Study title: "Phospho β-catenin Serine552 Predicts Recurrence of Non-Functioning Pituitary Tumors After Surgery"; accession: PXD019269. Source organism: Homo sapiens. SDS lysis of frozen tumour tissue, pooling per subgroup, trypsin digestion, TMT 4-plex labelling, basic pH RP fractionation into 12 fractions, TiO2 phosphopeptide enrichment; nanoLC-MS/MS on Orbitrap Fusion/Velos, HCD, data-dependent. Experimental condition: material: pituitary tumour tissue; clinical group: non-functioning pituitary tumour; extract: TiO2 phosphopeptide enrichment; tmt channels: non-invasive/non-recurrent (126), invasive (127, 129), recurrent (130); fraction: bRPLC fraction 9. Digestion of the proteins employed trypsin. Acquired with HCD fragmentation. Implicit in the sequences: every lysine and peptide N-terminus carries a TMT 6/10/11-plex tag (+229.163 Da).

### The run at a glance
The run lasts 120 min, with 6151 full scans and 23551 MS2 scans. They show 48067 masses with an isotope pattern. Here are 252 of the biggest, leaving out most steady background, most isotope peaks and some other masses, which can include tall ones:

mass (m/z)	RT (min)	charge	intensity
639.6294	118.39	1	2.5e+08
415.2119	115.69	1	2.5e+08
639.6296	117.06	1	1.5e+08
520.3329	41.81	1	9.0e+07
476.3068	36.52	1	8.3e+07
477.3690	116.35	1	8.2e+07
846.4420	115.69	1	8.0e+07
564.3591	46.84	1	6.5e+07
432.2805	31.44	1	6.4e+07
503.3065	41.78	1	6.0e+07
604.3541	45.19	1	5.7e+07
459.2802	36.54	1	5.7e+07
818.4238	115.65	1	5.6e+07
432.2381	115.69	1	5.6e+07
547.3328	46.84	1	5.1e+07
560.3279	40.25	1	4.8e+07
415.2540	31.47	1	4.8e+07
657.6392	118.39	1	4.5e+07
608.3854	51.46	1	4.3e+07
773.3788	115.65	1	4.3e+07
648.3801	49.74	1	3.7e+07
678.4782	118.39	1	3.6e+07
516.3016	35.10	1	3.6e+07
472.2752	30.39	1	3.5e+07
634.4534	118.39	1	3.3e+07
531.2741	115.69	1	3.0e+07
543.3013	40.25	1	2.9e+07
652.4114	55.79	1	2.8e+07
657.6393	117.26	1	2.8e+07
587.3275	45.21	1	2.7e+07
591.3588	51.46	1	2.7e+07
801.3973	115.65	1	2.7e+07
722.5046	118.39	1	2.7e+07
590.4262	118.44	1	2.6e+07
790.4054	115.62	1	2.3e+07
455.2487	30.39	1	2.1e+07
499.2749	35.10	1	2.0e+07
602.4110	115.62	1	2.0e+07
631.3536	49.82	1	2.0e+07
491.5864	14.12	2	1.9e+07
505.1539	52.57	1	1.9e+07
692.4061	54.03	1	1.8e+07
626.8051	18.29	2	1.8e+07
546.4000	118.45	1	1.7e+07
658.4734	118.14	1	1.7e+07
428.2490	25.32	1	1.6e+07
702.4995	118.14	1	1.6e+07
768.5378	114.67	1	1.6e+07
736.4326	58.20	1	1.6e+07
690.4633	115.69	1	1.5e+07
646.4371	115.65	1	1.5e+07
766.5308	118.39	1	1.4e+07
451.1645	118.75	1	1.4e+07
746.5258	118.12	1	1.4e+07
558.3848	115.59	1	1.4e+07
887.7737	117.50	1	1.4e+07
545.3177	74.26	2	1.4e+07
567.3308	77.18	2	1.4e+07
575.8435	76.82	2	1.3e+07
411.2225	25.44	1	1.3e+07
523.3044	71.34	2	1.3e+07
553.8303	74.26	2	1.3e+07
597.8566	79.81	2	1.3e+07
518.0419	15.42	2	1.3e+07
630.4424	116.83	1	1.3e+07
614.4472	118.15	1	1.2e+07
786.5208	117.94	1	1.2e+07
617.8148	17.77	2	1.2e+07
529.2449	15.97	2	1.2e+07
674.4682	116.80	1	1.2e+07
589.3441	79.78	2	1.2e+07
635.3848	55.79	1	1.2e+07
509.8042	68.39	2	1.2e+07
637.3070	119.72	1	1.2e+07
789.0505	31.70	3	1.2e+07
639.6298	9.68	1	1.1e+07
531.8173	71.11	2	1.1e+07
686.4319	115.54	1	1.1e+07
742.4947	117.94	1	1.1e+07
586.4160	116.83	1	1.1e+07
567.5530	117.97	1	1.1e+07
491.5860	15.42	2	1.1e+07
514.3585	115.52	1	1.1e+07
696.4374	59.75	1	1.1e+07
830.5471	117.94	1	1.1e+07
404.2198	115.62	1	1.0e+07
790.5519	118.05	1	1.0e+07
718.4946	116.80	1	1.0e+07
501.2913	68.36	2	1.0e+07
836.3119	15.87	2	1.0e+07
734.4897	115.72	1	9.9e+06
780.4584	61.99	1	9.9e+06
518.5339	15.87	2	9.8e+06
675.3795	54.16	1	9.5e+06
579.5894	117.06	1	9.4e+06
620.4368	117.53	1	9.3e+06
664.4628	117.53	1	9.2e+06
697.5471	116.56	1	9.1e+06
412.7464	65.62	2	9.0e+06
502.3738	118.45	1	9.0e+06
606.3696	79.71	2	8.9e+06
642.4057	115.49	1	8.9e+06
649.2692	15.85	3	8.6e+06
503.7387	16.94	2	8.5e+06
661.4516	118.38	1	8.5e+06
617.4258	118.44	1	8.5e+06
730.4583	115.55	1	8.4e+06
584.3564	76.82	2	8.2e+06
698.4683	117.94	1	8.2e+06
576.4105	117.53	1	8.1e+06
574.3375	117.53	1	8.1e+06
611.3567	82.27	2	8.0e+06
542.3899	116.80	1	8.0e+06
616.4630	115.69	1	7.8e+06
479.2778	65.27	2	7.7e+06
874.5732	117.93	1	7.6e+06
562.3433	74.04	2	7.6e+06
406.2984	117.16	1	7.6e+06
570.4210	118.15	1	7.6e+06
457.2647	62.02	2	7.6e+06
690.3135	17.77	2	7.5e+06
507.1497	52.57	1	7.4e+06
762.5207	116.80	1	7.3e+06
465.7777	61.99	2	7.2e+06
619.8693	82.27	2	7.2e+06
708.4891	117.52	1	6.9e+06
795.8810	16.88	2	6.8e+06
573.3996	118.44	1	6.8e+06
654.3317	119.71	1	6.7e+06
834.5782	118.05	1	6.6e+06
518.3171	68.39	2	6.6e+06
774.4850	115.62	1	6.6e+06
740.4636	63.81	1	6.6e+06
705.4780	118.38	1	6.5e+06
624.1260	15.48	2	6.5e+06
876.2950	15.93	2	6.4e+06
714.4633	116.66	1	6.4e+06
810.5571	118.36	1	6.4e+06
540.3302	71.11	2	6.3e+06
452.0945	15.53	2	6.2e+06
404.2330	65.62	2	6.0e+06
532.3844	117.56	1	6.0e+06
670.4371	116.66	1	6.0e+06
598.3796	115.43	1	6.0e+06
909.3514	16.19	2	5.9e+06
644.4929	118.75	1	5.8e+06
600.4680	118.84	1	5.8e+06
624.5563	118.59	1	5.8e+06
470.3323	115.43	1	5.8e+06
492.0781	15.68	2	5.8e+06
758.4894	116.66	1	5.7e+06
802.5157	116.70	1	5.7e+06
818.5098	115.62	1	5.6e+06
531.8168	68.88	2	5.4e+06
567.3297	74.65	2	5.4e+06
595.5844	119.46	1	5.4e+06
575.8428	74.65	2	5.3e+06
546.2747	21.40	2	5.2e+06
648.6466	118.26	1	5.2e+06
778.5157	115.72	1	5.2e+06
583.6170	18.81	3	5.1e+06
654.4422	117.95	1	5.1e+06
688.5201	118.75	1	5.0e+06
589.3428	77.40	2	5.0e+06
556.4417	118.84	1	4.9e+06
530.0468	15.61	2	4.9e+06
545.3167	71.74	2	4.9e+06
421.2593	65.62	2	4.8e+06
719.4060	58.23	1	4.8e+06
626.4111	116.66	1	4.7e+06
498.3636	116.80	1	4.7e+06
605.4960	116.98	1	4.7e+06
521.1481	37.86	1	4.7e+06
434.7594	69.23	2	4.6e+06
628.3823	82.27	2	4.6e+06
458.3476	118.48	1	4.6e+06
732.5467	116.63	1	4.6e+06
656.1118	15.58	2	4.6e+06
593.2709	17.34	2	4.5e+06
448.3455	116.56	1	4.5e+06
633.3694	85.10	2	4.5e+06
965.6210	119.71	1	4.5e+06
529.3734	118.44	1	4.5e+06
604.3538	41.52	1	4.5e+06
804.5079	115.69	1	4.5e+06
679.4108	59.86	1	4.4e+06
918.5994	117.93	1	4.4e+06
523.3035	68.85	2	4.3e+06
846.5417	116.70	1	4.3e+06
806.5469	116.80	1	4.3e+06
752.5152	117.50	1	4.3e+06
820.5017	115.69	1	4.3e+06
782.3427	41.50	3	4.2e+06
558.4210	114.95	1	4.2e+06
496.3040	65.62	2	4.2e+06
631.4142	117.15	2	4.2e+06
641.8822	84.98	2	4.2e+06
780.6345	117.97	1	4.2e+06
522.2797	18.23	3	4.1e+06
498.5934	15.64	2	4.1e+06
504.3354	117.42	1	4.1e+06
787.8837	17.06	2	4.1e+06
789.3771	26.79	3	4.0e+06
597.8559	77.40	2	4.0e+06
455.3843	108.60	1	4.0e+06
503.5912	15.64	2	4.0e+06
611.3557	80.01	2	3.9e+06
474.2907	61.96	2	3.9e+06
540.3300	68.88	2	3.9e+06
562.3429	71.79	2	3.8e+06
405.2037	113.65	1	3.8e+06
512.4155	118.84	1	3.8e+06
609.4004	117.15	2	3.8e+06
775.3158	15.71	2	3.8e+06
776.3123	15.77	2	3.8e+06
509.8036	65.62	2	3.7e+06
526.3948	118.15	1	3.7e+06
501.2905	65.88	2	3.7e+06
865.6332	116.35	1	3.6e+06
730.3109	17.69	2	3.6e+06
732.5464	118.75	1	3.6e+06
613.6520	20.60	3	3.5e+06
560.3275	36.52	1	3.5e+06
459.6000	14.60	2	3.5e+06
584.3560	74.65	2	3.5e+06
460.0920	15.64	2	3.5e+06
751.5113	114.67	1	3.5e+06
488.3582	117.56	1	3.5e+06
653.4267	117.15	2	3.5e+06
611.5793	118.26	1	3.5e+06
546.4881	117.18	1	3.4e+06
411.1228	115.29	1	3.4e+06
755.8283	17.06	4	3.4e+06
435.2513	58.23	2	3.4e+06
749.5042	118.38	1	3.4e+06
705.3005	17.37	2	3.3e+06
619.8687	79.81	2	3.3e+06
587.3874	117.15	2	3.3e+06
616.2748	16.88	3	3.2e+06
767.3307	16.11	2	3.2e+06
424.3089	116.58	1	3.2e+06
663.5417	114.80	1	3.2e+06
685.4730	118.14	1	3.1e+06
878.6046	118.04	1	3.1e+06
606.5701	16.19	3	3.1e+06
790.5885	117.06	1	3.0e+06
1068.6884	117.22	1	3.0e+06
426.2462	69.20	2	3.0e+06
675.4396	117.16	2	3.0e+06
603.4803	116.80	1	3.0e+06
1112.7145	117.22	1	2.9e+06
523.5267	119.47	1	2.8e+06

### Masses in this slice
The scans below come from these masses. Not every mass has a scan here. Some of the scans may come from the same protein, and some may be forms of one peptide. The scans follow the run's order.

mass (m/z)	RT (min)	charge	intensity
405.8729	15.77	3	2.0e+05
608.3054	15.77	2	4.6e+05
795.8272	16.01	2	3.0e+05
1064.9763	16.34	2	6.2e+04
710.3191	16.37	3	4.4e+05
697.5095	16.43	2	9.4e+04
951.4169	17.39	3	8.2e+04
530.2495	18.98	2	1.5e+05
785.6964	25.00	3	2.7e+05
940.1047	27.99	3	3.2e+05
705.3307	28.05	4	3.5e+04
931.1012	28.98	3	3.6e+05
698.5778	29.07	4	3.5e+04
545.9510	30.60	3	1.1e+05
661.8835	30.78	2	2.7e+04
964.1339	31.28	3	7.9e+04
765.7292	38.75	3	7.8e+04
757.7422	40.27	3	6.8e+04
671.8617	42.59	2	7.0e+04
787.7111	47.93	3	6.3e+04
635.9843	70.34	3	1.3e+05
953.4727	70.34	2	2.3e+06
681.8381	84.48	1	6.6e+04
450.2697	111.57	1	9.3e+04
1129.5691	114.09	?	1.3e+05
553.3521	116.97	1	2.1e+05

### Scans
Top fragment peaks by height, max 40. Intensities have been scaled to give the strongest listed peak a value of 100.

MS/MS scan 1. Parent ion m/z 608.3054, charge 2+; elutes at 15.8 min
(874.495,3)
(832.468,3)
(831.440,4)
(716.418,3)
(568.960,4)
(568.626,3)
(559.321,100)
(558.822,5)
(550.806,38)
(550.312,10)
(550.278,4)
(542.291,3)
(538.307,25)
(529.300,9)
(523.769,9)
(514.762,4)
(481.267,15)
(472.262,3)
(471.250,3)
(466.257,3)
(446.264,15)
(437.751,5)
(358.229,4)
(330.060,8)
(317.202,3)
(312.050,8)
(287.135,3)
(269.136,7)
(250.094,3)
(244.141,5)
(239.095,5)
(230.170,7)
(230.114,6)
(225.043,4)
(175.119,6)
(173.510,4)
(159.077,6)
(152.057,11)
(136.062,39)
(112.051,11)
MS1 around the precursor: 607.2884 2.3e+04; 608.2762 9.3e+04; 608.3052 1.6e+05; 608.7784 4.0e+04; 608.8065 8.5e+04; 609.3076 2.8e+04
Sequence: SVSSQRS(+79.97)R 90%
Peaks accounted for:
ion	m/z
y1	175.12
tag ion	230.17
y2-H3PO4	244.14
b1	317.20
b6++	437.75
b7-H3PO4++	472.26
parent-H3PO4++	559.32
b6	874.50

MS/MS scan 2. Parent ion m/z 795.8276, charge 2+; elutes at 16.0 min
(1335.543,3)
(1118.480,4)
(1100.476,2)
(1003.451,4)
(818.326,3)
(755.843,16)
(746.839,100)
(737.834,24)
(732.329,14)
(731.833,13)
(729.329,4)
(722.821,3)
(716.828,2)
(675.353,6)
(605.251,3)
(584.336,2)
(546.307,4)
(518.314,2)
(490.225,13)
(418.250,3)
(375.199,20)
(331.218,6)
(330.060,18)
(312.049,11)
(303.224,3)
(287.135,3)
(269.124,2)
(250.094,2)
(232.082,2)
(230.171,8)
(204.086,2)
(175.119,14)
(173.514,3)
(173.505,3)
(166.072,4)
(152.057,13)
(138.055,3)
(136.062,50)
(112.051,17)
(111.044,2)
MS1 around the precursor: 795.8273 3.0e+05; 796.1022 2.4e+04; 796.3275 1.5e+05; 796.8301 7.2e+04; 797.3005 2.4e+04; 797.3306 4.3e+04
Sequence: TSQEGS(+79.97)SDDAER 55% or TSQEGSS(+79.97)DDAER 45%
Peaks accounted for (first sequence):
ion	m/z
y1	175.12
tag ion	230.17
y2-NH3	287.14
a1	303.22
b1	331.22
y3	375.20
b2	418.25
y4	490.23
a3	518.31
b3	546.31
y5	605.25
b4	675.35
parent-H3PO4++	746.84
y8-H3PO4	818.33
b8-H3PO4	1003.45
b9-H3PO4	1118.48

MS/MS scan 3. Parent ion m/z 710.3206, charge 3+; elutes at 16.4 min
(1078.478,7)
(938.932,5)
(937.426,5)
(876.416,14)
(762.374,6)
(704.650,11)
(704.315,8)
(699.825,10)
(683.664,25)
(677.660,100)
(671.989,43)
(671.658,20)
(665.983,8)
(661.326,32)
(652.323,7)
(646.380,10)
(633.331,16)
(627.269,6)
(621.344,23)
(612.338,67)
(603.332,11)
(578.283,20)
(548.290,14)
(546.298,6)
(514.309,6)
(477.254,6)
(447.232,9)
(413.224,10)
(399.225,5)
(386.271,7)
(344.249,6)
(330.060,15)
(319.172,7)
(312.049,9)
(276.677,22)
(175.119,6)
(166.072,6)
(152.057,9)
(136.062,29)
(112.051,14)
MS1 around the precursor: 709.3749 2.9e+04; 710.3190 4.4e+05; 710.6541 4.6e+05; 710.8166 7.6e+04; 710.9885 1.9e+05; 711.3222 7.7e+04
Sequence: RPS(+79.97)GSEQSDNESVQSGR 90% or RPSGS(+79.97)EQSDNESVQSGR 10%
Peaks accounted for (first sequence):
ion	m/z
y1	175.12
b3-H3PO4++	276.68
y3	319.17
b1	386.27
b6-H3PO4++	413.22
y4	447.23
b7-H3PO4++	477.25
y5	546.30
b9-H3PO4++	578.28
b9++	627.27
y6	633.33
parent-H3PO4+++	677.66
b11-H3PO4++	699.83
parent-H2O+++	704.32
parent-NH3+++	704.65
y7	762.37
y8	876.42
y10	1078.48

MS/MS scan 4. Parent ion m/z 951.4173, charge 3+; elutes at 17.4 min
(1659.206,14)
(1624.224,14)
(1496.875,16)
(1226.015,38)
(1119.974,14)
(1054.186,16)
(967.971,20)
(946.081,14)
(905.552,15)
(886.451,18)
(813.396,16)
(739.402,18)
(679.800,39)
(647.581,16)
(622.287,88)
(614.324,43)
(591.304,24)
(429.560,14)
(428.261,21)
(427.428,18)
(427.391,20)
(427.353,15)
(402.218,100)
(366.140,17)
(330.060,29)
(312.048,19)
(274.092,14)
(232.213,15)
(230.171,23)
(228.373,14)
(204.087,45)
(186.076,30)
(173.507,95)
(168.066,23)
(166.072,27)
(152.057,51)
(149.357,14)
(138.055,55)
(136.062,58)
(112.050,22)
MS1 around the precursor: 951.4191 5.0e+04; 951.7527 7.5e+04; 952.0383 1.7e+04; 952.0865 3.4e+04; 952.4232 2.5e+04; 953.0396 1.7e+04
Sequence: GDP(+15.99)GPSGP(+15.99)P(+15.99)GP(+15.99)P(+15.99)GDDGERGDDGEVGPR 35%
Peaks accounted for:
ion	m/z
tag ion	230.17
b2	402.22
y4	428.26
y6	614.32
y12++	622.29
y13++	679.80
b7	813.40
b21++	1119.97
y25++	1226.02

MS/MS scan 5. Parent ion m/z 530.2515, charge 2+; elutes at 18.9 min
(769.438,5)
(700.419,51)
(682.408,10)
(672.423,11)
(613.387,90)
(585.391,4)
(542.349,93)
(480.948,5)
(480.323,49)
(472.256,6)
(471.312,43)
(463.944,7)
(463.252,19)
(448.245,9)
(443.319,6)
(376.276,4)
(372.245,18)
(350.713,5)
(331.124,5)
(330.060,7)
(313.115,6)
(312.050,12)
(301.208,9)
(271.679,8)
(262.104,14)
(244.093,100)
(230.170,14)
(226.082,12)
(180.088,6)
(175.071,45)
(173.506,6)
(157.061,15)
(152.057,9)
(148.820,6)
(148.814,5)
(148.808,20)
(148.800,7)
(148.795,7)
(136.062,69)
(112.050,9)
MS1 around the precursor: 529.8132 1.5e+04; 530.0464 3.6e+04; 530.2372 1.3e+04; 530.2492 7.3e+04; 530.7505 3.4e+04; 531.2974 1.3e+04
Sequence: AAVAASSS(+79.97)S 85% or AAVAASSSS(+79.97) 10%
Peaks accounted for (first sequence):
ion	m/z
y2-H3PO4	175.07
tag ion	230.17
y3-H3PO4	262.10
b1	301.21
b2	372.25
a3	443.32
b3	471.31
b4	542.35
a5	585.39
b5	613.39
a6	672.42
b6-H2O	682.41
b6	700.42
b7-H2O	769.44

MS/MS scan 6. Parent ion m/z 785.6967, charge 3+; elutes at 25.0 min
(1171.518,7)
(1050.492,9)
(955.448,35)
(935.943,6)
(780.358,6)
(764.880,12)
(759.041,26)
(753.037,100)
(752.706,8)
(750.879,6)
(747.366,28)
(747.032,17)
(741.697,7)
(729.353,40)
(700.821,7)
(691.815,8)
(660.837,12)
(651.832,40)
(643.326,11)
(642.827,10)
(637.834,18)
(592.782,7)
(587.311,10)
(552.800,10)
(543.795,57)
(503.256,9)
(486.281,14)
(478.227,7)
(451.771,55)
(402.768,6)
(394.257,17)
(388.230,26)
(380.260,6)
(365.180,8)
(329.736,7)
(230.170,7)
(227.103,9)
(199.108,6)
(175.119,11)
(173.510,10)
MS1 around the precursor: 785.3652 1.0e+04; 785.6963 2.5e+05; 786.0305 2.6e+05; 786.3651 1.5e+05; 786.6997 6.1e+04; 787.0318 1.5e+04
Sequence: KAEDS(+79.97)DSEPEPEDNVR 99%
Peaks accounted for:
ion	m/z
y1	175.12
int(EP-CO)	199.11
int(EP)	227.10
tag ion	230.17
b2++	329.74
y6++	365.18
y3	388.23
b3++	394.26
b4++	451.77
y8++	478.23
b5-H3PO4++	486.28
y4	503.26
b6-H3PO4++	543.80
b7-H3PO4++	587.31
b6++	592.78
b8-H3PO4++	651.83
b8-H2O++	691.82
b8++	700.82
y6	729.35
parent-H3PO4+++	753.04
b10-H3PO4++	764.88
y8	955.45
y10	1171.52

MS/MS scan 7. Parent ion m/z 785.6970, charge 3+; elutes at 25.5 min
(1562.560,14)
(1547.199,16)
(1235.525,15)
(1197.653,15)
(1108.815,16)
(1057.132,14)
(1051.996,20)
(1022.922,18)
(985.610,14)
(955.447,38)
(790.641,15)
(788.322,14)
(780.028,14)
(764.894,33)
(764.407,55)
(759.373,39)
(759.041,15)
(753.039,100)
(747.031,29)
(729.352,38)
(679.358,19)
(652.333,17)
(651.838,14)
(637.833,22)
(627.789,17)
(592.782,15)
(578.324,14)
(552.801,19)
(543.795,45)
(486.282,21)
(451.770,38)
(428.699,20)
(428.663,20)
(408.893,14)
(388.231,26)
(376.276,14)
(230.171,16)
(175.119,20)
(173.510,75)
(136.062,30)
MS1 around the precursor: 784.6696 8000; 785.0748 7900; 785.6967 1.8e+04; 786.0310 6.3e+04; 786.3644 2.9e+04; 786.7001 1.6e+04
The same precursor as scan 6. The peaks in common include scan 6's b4++, b6++, y1, y3, y6 and y8.
Sequence: KAEDS(+79.97)DSEPEPEDNVR 90%
Peaks accounted for:
ion	m/z
y1	175.12
tag ion	230.17
y3	388.23
b4++	451.77
b5-H3PO4++	486.28
b6-H3PO4++	543.80
b6++	592.78
b7-NH3++	627.79
b8-H3PO4++	651.84
y6	729.35
parent-H3PO4+++	753.04
y8	955.45

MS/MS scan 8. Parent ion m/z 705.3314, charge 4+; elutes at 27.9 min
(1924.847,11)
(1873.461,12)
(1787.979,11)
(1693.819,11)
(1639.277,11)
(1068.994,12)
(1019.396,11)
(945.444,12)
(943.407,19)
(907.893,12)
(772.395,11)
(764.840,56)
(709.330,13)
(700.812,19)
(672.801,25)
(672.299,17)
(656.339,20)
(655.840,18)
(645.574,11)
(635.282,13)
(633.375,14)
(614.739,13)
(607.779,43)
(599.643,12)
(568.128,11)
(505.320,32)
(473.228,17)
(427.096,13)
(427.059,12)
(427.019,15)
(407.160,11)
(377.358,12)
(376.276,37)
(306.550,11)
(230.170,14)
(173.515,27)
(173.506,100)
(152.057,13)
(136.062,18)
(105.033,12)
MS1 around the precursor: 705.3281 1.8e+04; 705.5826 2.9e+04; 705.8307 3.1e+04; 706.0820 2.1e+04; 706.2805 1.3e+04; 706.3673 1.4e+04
Sequence: REDEGEPGDEGQLEDEGNQEK 90%
Peaks accounted for:
ion	m/z
tag ion	230.17
y1	376.28
b6++	473.23
y2	505.32
b9++	607.78
y3	633.38
b10++	672.30
b10++ 13C	672.80
b11++	700.81
b12++	764.84
b15++	943.41
b6	945.44

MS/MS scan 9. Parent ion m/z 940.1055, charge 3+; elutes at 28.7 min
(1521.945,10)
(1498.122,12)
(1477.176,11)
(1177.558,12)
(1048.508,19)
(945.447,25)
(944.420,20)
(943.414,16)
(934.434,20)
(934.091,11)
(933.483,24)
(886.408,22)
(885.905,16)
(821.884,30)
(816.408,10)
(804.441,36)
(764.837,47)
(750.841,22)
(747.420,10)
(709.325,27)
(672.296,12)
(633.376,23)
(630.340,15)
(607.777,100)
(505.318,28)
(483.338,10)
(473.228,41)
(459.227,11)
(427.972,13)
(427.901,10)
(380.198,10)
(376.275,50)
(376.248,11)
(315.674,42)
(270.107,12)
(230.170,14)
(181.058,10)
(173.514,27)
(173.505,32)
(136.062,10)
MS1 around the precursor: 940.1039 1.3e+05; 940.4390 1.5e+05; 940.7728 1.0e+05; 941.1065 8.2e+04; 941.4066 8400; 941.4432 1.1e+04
Same neutral mass as scan 8, at another charge. Shared peaks include that scan's b6++, b9++, b10++, b12++, b15++, y1, y2 and y3.
Sequence: REDEGEPGDEGQLEDEGNQEK 99%
Peaks accounted for:
ion	m/z
tag ion	230.17
int(PGD)	270.11
b3++	315.67
y1	376.28
b4++	380.20
b6++	473.23
y2	505.32
b9++	607.78
b3	630.34
y3	633.38
b10++	672.30
y4	747.42
b12++	764.84
y5	804.44
b5	816.41
b14++	885.91
b14++ 13C	886.41
y6	933.48
parent-NH3+++	934.43
b15++	943.41
b6	945.45
y7	1048.51
y8	1177.56

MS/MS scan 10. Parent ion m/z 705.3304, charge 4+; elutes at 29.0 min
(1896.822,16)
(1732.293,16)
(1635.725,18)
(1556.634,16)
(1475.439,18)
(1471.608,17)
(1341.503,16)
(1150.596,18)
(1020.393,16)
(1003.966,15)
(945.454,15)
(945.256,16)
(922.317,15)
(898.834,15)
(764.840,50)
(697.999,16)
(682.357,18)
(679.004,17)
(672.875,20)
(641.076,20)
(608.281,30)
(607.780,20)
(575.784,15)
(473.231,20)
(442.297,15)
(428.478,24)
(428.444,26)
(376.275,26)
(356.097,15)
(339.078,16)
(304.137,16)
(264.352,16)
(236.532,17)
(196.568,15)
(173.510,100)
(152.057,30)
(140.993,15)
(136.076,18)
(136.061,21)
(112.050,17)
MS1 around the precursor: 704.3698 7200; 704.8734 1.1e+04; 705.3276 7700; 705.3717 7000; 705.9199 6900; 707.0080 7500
The same neutral mass as scan 9, at another charge and at about the same time. Shared peaks include scan 9's b6, b6++, b9++, b12++ and y1.
Sequence: REDEGEPGDEGQLEDEGNQEK 60%
Peaks accounted for:
ion	m/z
y1	376.28
b6++	473.23
b9++	607.78
b12++	764.84
b6	945.45

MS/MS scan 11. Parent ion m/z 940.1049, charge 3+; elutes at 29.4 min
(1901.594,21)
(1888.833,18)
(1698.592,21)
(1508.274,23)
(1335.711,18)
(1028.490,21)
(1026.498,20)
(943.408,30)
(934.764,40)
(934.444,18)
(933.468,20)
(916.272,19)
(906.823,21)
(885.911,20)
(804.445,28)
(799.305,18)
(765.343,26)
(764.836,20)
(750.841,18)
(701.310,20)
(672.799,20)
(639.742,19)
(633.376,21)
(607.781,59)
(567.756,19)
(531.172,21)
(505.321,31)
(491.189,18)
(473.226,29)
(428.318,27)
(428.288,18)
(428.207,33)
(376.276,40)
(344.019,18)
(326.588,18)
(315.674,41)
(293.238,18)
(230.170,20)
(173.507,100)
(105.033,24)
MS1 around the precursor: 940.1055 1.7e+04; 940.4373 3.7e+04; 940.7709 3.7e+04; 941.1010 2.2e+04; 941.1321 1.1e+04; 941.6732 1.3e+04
The same precursor as scan 9. Recurring here: scan 9's b12++, b14++, b15++, y1, y2, y3, y5 and y6.
Sequence: REDEGEPGDEGQLEDEGNQEK 99%
Peaks accounted for:
ion	m/z
tag ion	230.17
b3++	315.67
y1	376.28
b6++	473.23
y2	505.32
b9++	607.78
y3	633.38
b12++	764.84
b12++ 13C	765.34
y5	804.45
b14++	885.91
y6	933.47
parent-NH3+++	934.44
b15++	943.41

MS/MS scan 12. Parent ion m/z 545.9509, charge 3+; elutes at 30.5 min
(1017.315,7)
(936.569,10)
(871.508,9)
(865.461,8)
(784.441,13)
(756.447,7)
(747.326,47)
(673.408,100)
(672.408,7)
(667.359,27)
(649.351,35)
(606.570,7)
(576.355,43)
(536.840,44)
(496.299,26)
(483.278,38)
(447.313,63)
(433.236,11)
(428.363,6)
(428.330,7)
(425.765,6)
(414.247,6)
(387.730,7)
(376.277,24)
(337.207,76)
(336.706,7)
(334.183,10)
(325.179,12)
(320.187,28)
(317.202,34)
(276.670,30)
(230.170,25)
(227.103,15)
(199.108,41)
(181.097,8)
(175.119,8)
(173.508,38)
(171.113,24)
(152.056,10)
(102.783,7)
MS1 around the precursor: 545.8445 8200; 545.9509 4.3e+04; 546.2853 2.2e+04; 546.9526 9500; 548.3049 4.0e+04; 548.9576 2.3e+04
Sequence: SPS(+79.97)PSPTPEAK 95%
Peaks accounted for:
ion	m/z
int(PT-CO)	171.11
int(PT-H2O)	181.10
int(PT)	199.11
int(PE)	227.10
tag ion	230.17
b1	317.20
y4++	337.21
y1	376.28
y5++	387.73
y2	447.31
b3-H3PO4	483.28
y3	576.36
b5-H3PO4	667.36
y4	673.41
b5-H2O	747.33
y5-H2O	756.45
b7-H3PO4	865.46
y6	871.51

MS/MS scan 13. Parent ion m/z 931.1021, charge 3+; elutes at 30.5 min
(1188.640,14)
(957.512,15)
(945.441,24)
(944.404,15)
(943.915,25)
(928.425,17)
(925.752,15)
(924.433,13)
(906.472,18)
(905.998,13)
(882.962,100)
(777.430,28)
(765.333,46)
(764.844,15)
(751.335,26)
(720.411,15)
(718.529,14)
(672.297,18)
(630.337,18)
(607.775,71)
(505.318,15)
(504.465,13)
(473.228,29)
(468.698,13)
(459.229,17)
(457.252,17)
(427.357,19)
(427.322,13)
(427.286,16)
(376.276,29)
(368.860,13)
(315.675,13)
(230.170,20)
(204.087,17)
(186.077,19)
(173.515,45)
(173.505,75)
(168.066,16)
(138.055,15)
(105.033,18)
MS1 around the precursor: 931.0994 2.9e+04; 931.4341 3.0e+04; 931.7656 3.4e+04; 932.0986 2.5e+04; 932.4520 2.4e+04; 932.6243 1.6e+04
Sequence: REDEGEPGDEGQLEDEGSQEK 99%
Peaks accounted for:
ion	m/z
tag ion	230.17
b3++	315.68
y1	376.28
b6++	473.23
y2	505.32
b9++	607.78
b3	630.34
b10++	672.30
y4	720.41
b12++	764.84
y5	777.43
y6	906.47
b6-NH3	928.43
b6	945.44

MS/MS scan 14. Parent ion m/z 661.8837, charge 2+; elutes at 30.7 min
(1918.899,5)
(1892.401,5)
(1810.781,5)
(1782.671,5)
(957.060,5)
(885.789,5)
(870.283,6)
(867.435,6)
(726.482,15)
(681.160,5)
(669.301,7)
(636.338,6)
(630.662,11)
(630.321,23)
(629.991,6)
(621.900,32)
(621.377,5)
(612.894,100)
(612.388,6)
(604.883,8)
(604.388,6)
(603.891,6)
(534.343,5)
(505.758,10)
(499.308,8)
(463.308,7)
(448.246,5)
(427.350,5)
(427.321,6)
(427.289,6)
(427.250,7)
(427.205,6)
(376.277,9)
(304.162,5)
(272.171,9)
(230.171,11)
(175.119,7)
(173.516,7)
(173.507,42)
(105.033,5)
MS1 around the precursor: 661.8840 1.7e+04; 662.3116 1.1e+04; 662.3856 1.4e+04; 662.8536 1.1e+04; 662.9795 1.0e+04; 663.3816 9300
Sequence: not identified

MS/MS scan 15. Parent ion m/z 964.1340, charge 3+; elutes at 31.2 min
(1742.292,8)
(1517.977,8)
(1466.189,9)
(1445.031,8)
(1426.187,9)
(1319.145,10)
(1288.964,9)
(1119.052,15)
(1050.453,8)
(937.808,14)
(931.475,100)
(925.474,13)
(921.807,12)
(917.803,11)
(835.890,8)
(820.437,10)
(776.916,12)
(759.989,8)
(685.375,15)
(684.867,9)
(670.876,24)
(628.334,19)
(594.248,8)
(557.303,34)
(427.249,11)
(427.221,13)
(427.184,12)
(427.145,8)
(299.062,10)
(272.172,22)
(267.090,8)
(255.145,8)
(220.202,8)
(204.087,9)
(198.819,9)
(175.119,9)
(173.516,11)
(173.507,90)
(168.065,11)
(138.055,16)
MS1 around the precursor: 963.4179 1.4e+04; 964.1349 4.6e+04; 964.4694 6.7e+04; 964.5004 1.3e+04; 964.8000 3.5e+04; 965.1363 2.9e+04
Sequence: ATASPRPSSGNIPSSPTASGGGS(+79.97)PTSPR 70% or ATASPRPSSGNIPSSPTAS(+79.97)GGGSPTSPR 15%
Peaks accounted for (first sequence):
ion	m/z
y1	175.12
y2-NH3	255.15
y2	272.17
y5	557.30
b11++	628.33
b12++	684.87
b12++ 13C	685.38
b14++	776.92
b15++	820.44
parent-H3PO4+++	931.48

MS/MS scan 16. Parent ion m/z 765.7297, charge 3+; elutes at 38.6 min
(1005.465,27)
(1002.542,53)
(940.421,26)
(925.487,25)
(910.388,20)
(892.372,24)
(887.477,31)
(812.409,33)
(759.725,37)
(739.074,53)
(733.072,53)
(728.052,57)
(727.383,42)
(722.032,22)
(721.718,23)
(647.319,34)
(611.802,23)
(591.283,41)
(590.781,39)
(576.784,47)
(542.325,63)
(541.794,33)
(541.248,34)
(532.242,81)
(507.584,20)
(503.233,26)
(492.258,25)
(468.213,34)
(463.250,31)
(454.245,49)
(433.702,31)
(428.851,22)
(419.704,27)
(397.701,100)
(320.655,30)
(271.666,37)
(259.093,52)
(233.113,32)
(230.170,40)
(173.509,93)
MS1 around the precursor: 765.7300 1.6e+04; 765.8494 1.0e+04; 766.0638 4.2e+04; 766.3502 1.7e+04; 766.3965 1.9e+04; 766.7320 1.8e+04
Sequence: SRS(+79.97)PESQVIGENTKQP 80% or S(+79.97)RSPESQVIGENTKQP 10%
Peaks accounted for (first sequence):
ion	m/z
tag ion	230.17
b3-H3PO4++	271.67
b3++	320.66
b5++	433.70
b6-H2O++	468.21
b7-H3PO4++	492.26
b7-H2O++	532.24
b7++	541.25
b8-H3PO4++	541.79
b3-H3PO4	542.33
b8++	590.78
b8++ 13C	591.28
b9++	647.32
parent-H3PO4+++	733.07
parent-H2O+++	759.73
y7	1002.54

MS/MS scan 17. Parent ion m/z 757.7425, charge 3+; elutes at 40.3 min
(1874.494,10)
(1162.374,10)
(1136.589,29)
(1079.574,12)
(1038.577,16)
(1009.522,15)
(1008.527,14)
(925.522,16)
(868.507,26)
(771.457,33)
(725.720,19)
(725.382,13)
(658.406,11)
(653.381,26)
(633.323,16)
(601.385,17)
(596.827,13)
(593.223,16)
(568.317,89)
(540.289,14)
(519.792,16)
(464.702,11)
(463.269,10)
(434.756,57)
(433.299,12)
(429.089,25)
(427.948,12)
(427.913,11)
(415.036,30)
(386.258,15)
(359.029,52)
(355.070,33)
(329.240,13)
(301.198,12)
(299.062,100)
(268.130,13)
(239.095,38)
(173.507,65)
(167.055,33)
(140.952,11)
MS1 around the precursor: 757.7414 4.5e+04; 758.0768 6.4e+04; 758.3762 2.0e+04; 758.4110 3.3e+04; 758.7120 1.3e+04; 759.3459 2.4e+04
Sequence: VGPP(+15.99)GPSGNAGPP(+15.99)GPP(+15.99)GPAGK 70%
Peaks accounted for:
ion	m/z
int(GPP(+15.99))	268.13
y4++	301.20
b1	329.24
b2	386.26
y2	433.30
y7++	434.76
y8++	463.27
y9++	519.79
y10++	568.32
y11++	596.83
y4	601.39
b5	653.38
y5	658.41
y6	771.46
y7	868.51
y8	925.52
b9	1008.53
b9 13C	1009.52
y9	1038.58
b10	1079.57
b11	1136.59

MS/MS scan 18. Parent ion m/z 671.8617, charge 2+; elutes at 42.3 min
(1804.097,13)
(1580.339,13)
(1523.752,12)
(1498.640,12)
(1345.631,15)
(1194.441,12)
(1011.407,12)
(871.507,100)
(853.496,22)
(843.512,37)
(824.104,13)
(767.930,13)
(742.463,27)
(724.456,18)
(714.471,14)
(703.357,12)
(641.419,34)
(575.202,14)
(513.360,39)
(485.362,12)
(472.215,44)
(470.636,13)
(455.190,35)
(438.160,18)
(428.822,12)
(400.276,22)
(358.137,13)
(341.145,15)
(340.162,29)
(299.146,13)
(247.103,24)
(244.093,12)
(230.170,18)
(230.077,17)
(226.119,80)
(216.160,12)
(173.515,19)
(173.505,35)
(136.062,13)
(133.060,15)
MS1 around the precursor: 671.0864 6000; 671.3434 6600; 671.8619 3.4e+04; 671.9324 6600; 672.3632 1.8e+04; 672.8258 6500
Sequence: GLLQTEPQNN 99%
Peaks accounted for:
ion	m/z
y1	133.06
int(PQ)	226.12
y2-NH3	230.08
tag ion	230.17
y2	247.10
int(PQN)	340.16
y3-NH3	358.14
b2	400.28
y4-NH3	455.19
y4	472.22
a3	485.36
b3	513.36
b4	641.42
a5	714.47
b5-H2O	724.46
b5	742.46
a6	843.51
b6-H2O	853.50
b6	871.51

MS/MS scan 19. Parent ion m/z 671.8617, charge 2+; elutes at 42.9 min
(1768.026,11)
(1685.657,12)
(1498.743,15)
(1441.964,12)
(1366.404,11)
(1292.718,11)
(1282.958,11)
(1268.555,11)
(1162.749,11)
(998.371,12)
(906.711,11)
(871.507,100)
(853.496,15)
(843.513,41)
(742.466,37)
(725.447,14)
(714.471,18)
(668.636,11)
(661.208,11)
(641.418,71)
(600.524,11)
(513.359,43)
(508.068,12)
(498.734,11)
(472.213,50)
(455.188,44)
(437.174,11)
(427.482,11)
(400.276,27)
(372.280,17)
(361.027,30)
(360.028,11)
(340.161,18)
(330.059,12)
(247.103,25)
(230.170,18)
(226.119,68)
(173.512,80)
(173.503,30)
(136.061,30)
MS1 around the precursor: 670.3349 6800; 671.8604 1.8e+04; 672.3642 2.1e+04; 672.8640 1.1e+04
The same precursor as scan 18. Recurring here: scan 18's b2, b3, b4, b5, b6, y2 and y4.
Sequence: GLLQTEPQNN 99%
Peaks accounted for:
ion	m/z
int(PQ)	226.12
tag ion	230.17
y2	247.10
int(PQN)	340.16
a2	372.28
b2	400.28
y4-NH3	455.19
y4	472.21
b3	513.36
b4	641.42
a5	714.47
b5	742.47
a6	843.51
b6-H2O	853.50
b6	871.51

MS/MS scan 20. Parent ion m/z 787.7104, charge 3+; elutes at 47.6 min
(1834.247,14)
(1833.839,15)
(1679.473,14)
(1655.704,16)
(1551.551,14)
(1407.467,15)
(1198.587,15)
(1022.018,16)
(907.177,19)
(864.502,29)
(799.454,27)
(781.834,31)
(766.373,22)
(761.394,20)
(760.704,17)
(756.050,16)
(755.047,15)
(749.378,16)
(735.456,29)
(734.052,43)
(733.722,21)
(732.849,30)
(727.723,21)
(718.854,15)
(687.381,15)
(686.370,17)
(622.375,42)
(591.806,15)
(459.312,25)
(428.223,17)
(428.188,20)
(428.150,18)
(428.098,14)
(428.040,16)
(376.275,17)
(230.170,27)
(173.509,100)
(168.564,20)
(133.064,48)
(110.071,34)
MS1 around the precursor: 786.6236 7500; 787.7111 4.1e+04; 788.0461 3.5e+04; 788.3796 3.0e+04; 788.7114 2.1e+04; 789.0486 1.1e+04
Sequence: S(+79.97)LDGASVNENHEIYM(+15.99)K 50% or SLDGAS(+79.97)VNENHEIYM(+15.99)K 40%
Peaks accounted for (first sequence):
ion	m/z
Imm-H	110.07
tag ion	230.17
y1	376.28
y2-CH4SO	459.31
y3-CH4SO	622.38
y3	686.37
b12-H3PO4++	732.85
y4-CH4SO	735.46
parent-H3PO4+++	755.05
parent-CH4SO+++	766.37
b12++	781.83
y4	799.45
y5-CH4SO	864.50
b10-H3PO4	1198.59
y14-H2O	1833.84

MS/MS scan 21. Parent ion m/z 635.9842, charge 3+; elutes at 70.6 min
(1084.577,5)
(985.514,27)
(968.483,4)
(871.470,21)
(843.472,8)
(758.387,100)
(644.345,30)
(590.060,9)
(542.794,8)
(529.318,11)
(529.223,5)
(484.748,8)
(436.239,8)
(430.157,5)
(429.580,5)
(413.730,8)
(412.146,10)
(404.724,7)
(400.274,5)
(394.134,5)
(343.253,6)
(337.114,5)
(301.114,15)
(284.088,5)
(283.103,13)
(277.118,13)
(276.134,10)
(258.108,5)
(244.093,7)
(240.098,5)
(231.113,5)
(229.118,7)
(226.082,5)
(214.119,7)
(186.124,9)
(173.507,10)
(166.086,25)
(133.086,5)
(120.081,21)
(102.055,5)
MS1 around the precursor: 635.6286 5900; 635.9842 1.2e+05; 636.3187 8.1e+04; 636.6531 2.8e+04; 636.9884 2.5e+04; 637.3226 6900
Sequence: LGEDNINVVEGNEQF 99%
Peaks accounted for:
ion	m/z
Imm-E	102.06
Imm-F	120.08
y1	166.09
int(NV-CO)	186.12
int(NV)	214.12
int(NE-H2O)	226.08
int(VE)	229.12
int(EQ-H2O)	240.10
int(NE)	244.09
int(EQ)	258.11
y2-H2O	276.13
y2-NH3	277.12
int(EGN-H2O)	283.10
int(EGN)	301.11
b1	343.25
b2	400.27
int(EGNE)	430.16
b3	529.32
b4	644.35
b5	758.39
a6	843.47
b6	871.47
b7-NH3	968.48
b7	985.51
b8	1084.58

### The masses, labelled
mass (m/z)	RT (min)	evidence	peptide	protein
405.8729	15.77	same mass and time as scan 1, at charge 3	SVSSQRS(+79.97)R	BCLAF1
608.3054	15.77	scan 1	SVSSQRS(+79.97)R	BCLAF1
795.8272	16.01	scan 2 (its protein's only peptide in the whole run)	TSQEGS(+79.97)SDDAER (site uncertain)	ATRX (rests on one peptide)
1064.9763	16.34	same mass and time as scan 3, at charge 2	RPS(+79.97)GSEQSDNESVQSGR (site uncertain)	CTR9
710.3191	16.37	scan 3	RPS(+79.97)GSEQSDNESVQSGR (site uncertain)	CTR9
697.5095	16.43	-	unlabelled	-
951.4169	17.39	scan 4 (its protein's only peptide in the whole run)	GDP(+15.99)GPSGP(+15.99)P(+15.99)GP(+15.99)P(+15.99)GDDGERGDDGEVGPR (only a guess)	COL5A1, if the peptide is right (rests on one peptide)
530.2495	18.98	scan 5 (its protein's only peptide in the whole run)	AAVAASSS(+79.97)S (site uncertain)	RPL37 (rests on one peptide)
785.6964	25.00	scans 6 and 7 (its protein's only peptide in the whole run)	KAEDS(+79.97)DSEPEPEDNVR	XRN2 (rests on one peptide)
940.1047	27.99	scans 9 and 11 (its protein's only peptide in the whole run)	REDEGEPGDEGQLEDEGNQEK	TCEAL5 (rests on one peptide)
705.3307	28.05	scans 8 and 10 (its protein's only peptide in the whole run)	REDEGEPGDEGQLEDEGNQEK	TCEAL5 (rests on one peptide)
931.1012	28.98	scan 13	REDEGEPGDEGQLEDEGSQEK	TCEAL3
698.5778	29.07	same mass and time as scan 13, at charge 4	REDEGEPGDEGQLEDEGSQEK	TCEAL3
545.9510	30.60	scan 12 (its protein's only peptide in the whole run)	SPS(+79.97)PSPTPEAK	SMARCC2 (rests on one peptide)
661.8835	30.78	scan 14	unlabelled	-
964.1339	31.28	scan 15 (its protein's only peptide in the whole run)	ATASPRPSSGNIPSSPTASGGGS(+79.97)PTSPR (site uncertain)	BIN2 (rests on one peptide)
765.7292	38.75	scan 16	SRS(+79.97)PESQVIGENTKQP (site uncertain)	ZRANB2
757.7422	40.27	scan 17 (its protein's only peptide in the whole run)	VGPP(+15.99)GPSGNAGPP(+15.99)GPP(+15.99)GPAGK (uncertain)	COL1A1, if the peptide is right (rests on one peptide)
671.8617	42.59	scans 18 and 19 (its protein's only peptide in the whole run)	GLLQTEPQNN	FIS1 (rests on one peptide)
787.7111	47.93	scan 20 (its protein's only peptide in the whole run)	S(+79.97)LDGASVNENHEIYM(+15.99)K (site uncertain)	EPB41L3 (or a close relative) (rests on one peptide)
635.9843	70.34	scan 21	LGEDNINVVEGNEQF	PRSS1 of Bos taurus, a contaminant
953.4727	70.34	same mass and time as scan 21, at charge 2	LGEDNINVVEGNEQF	PRSS1 of Bos taurus, a contaminant
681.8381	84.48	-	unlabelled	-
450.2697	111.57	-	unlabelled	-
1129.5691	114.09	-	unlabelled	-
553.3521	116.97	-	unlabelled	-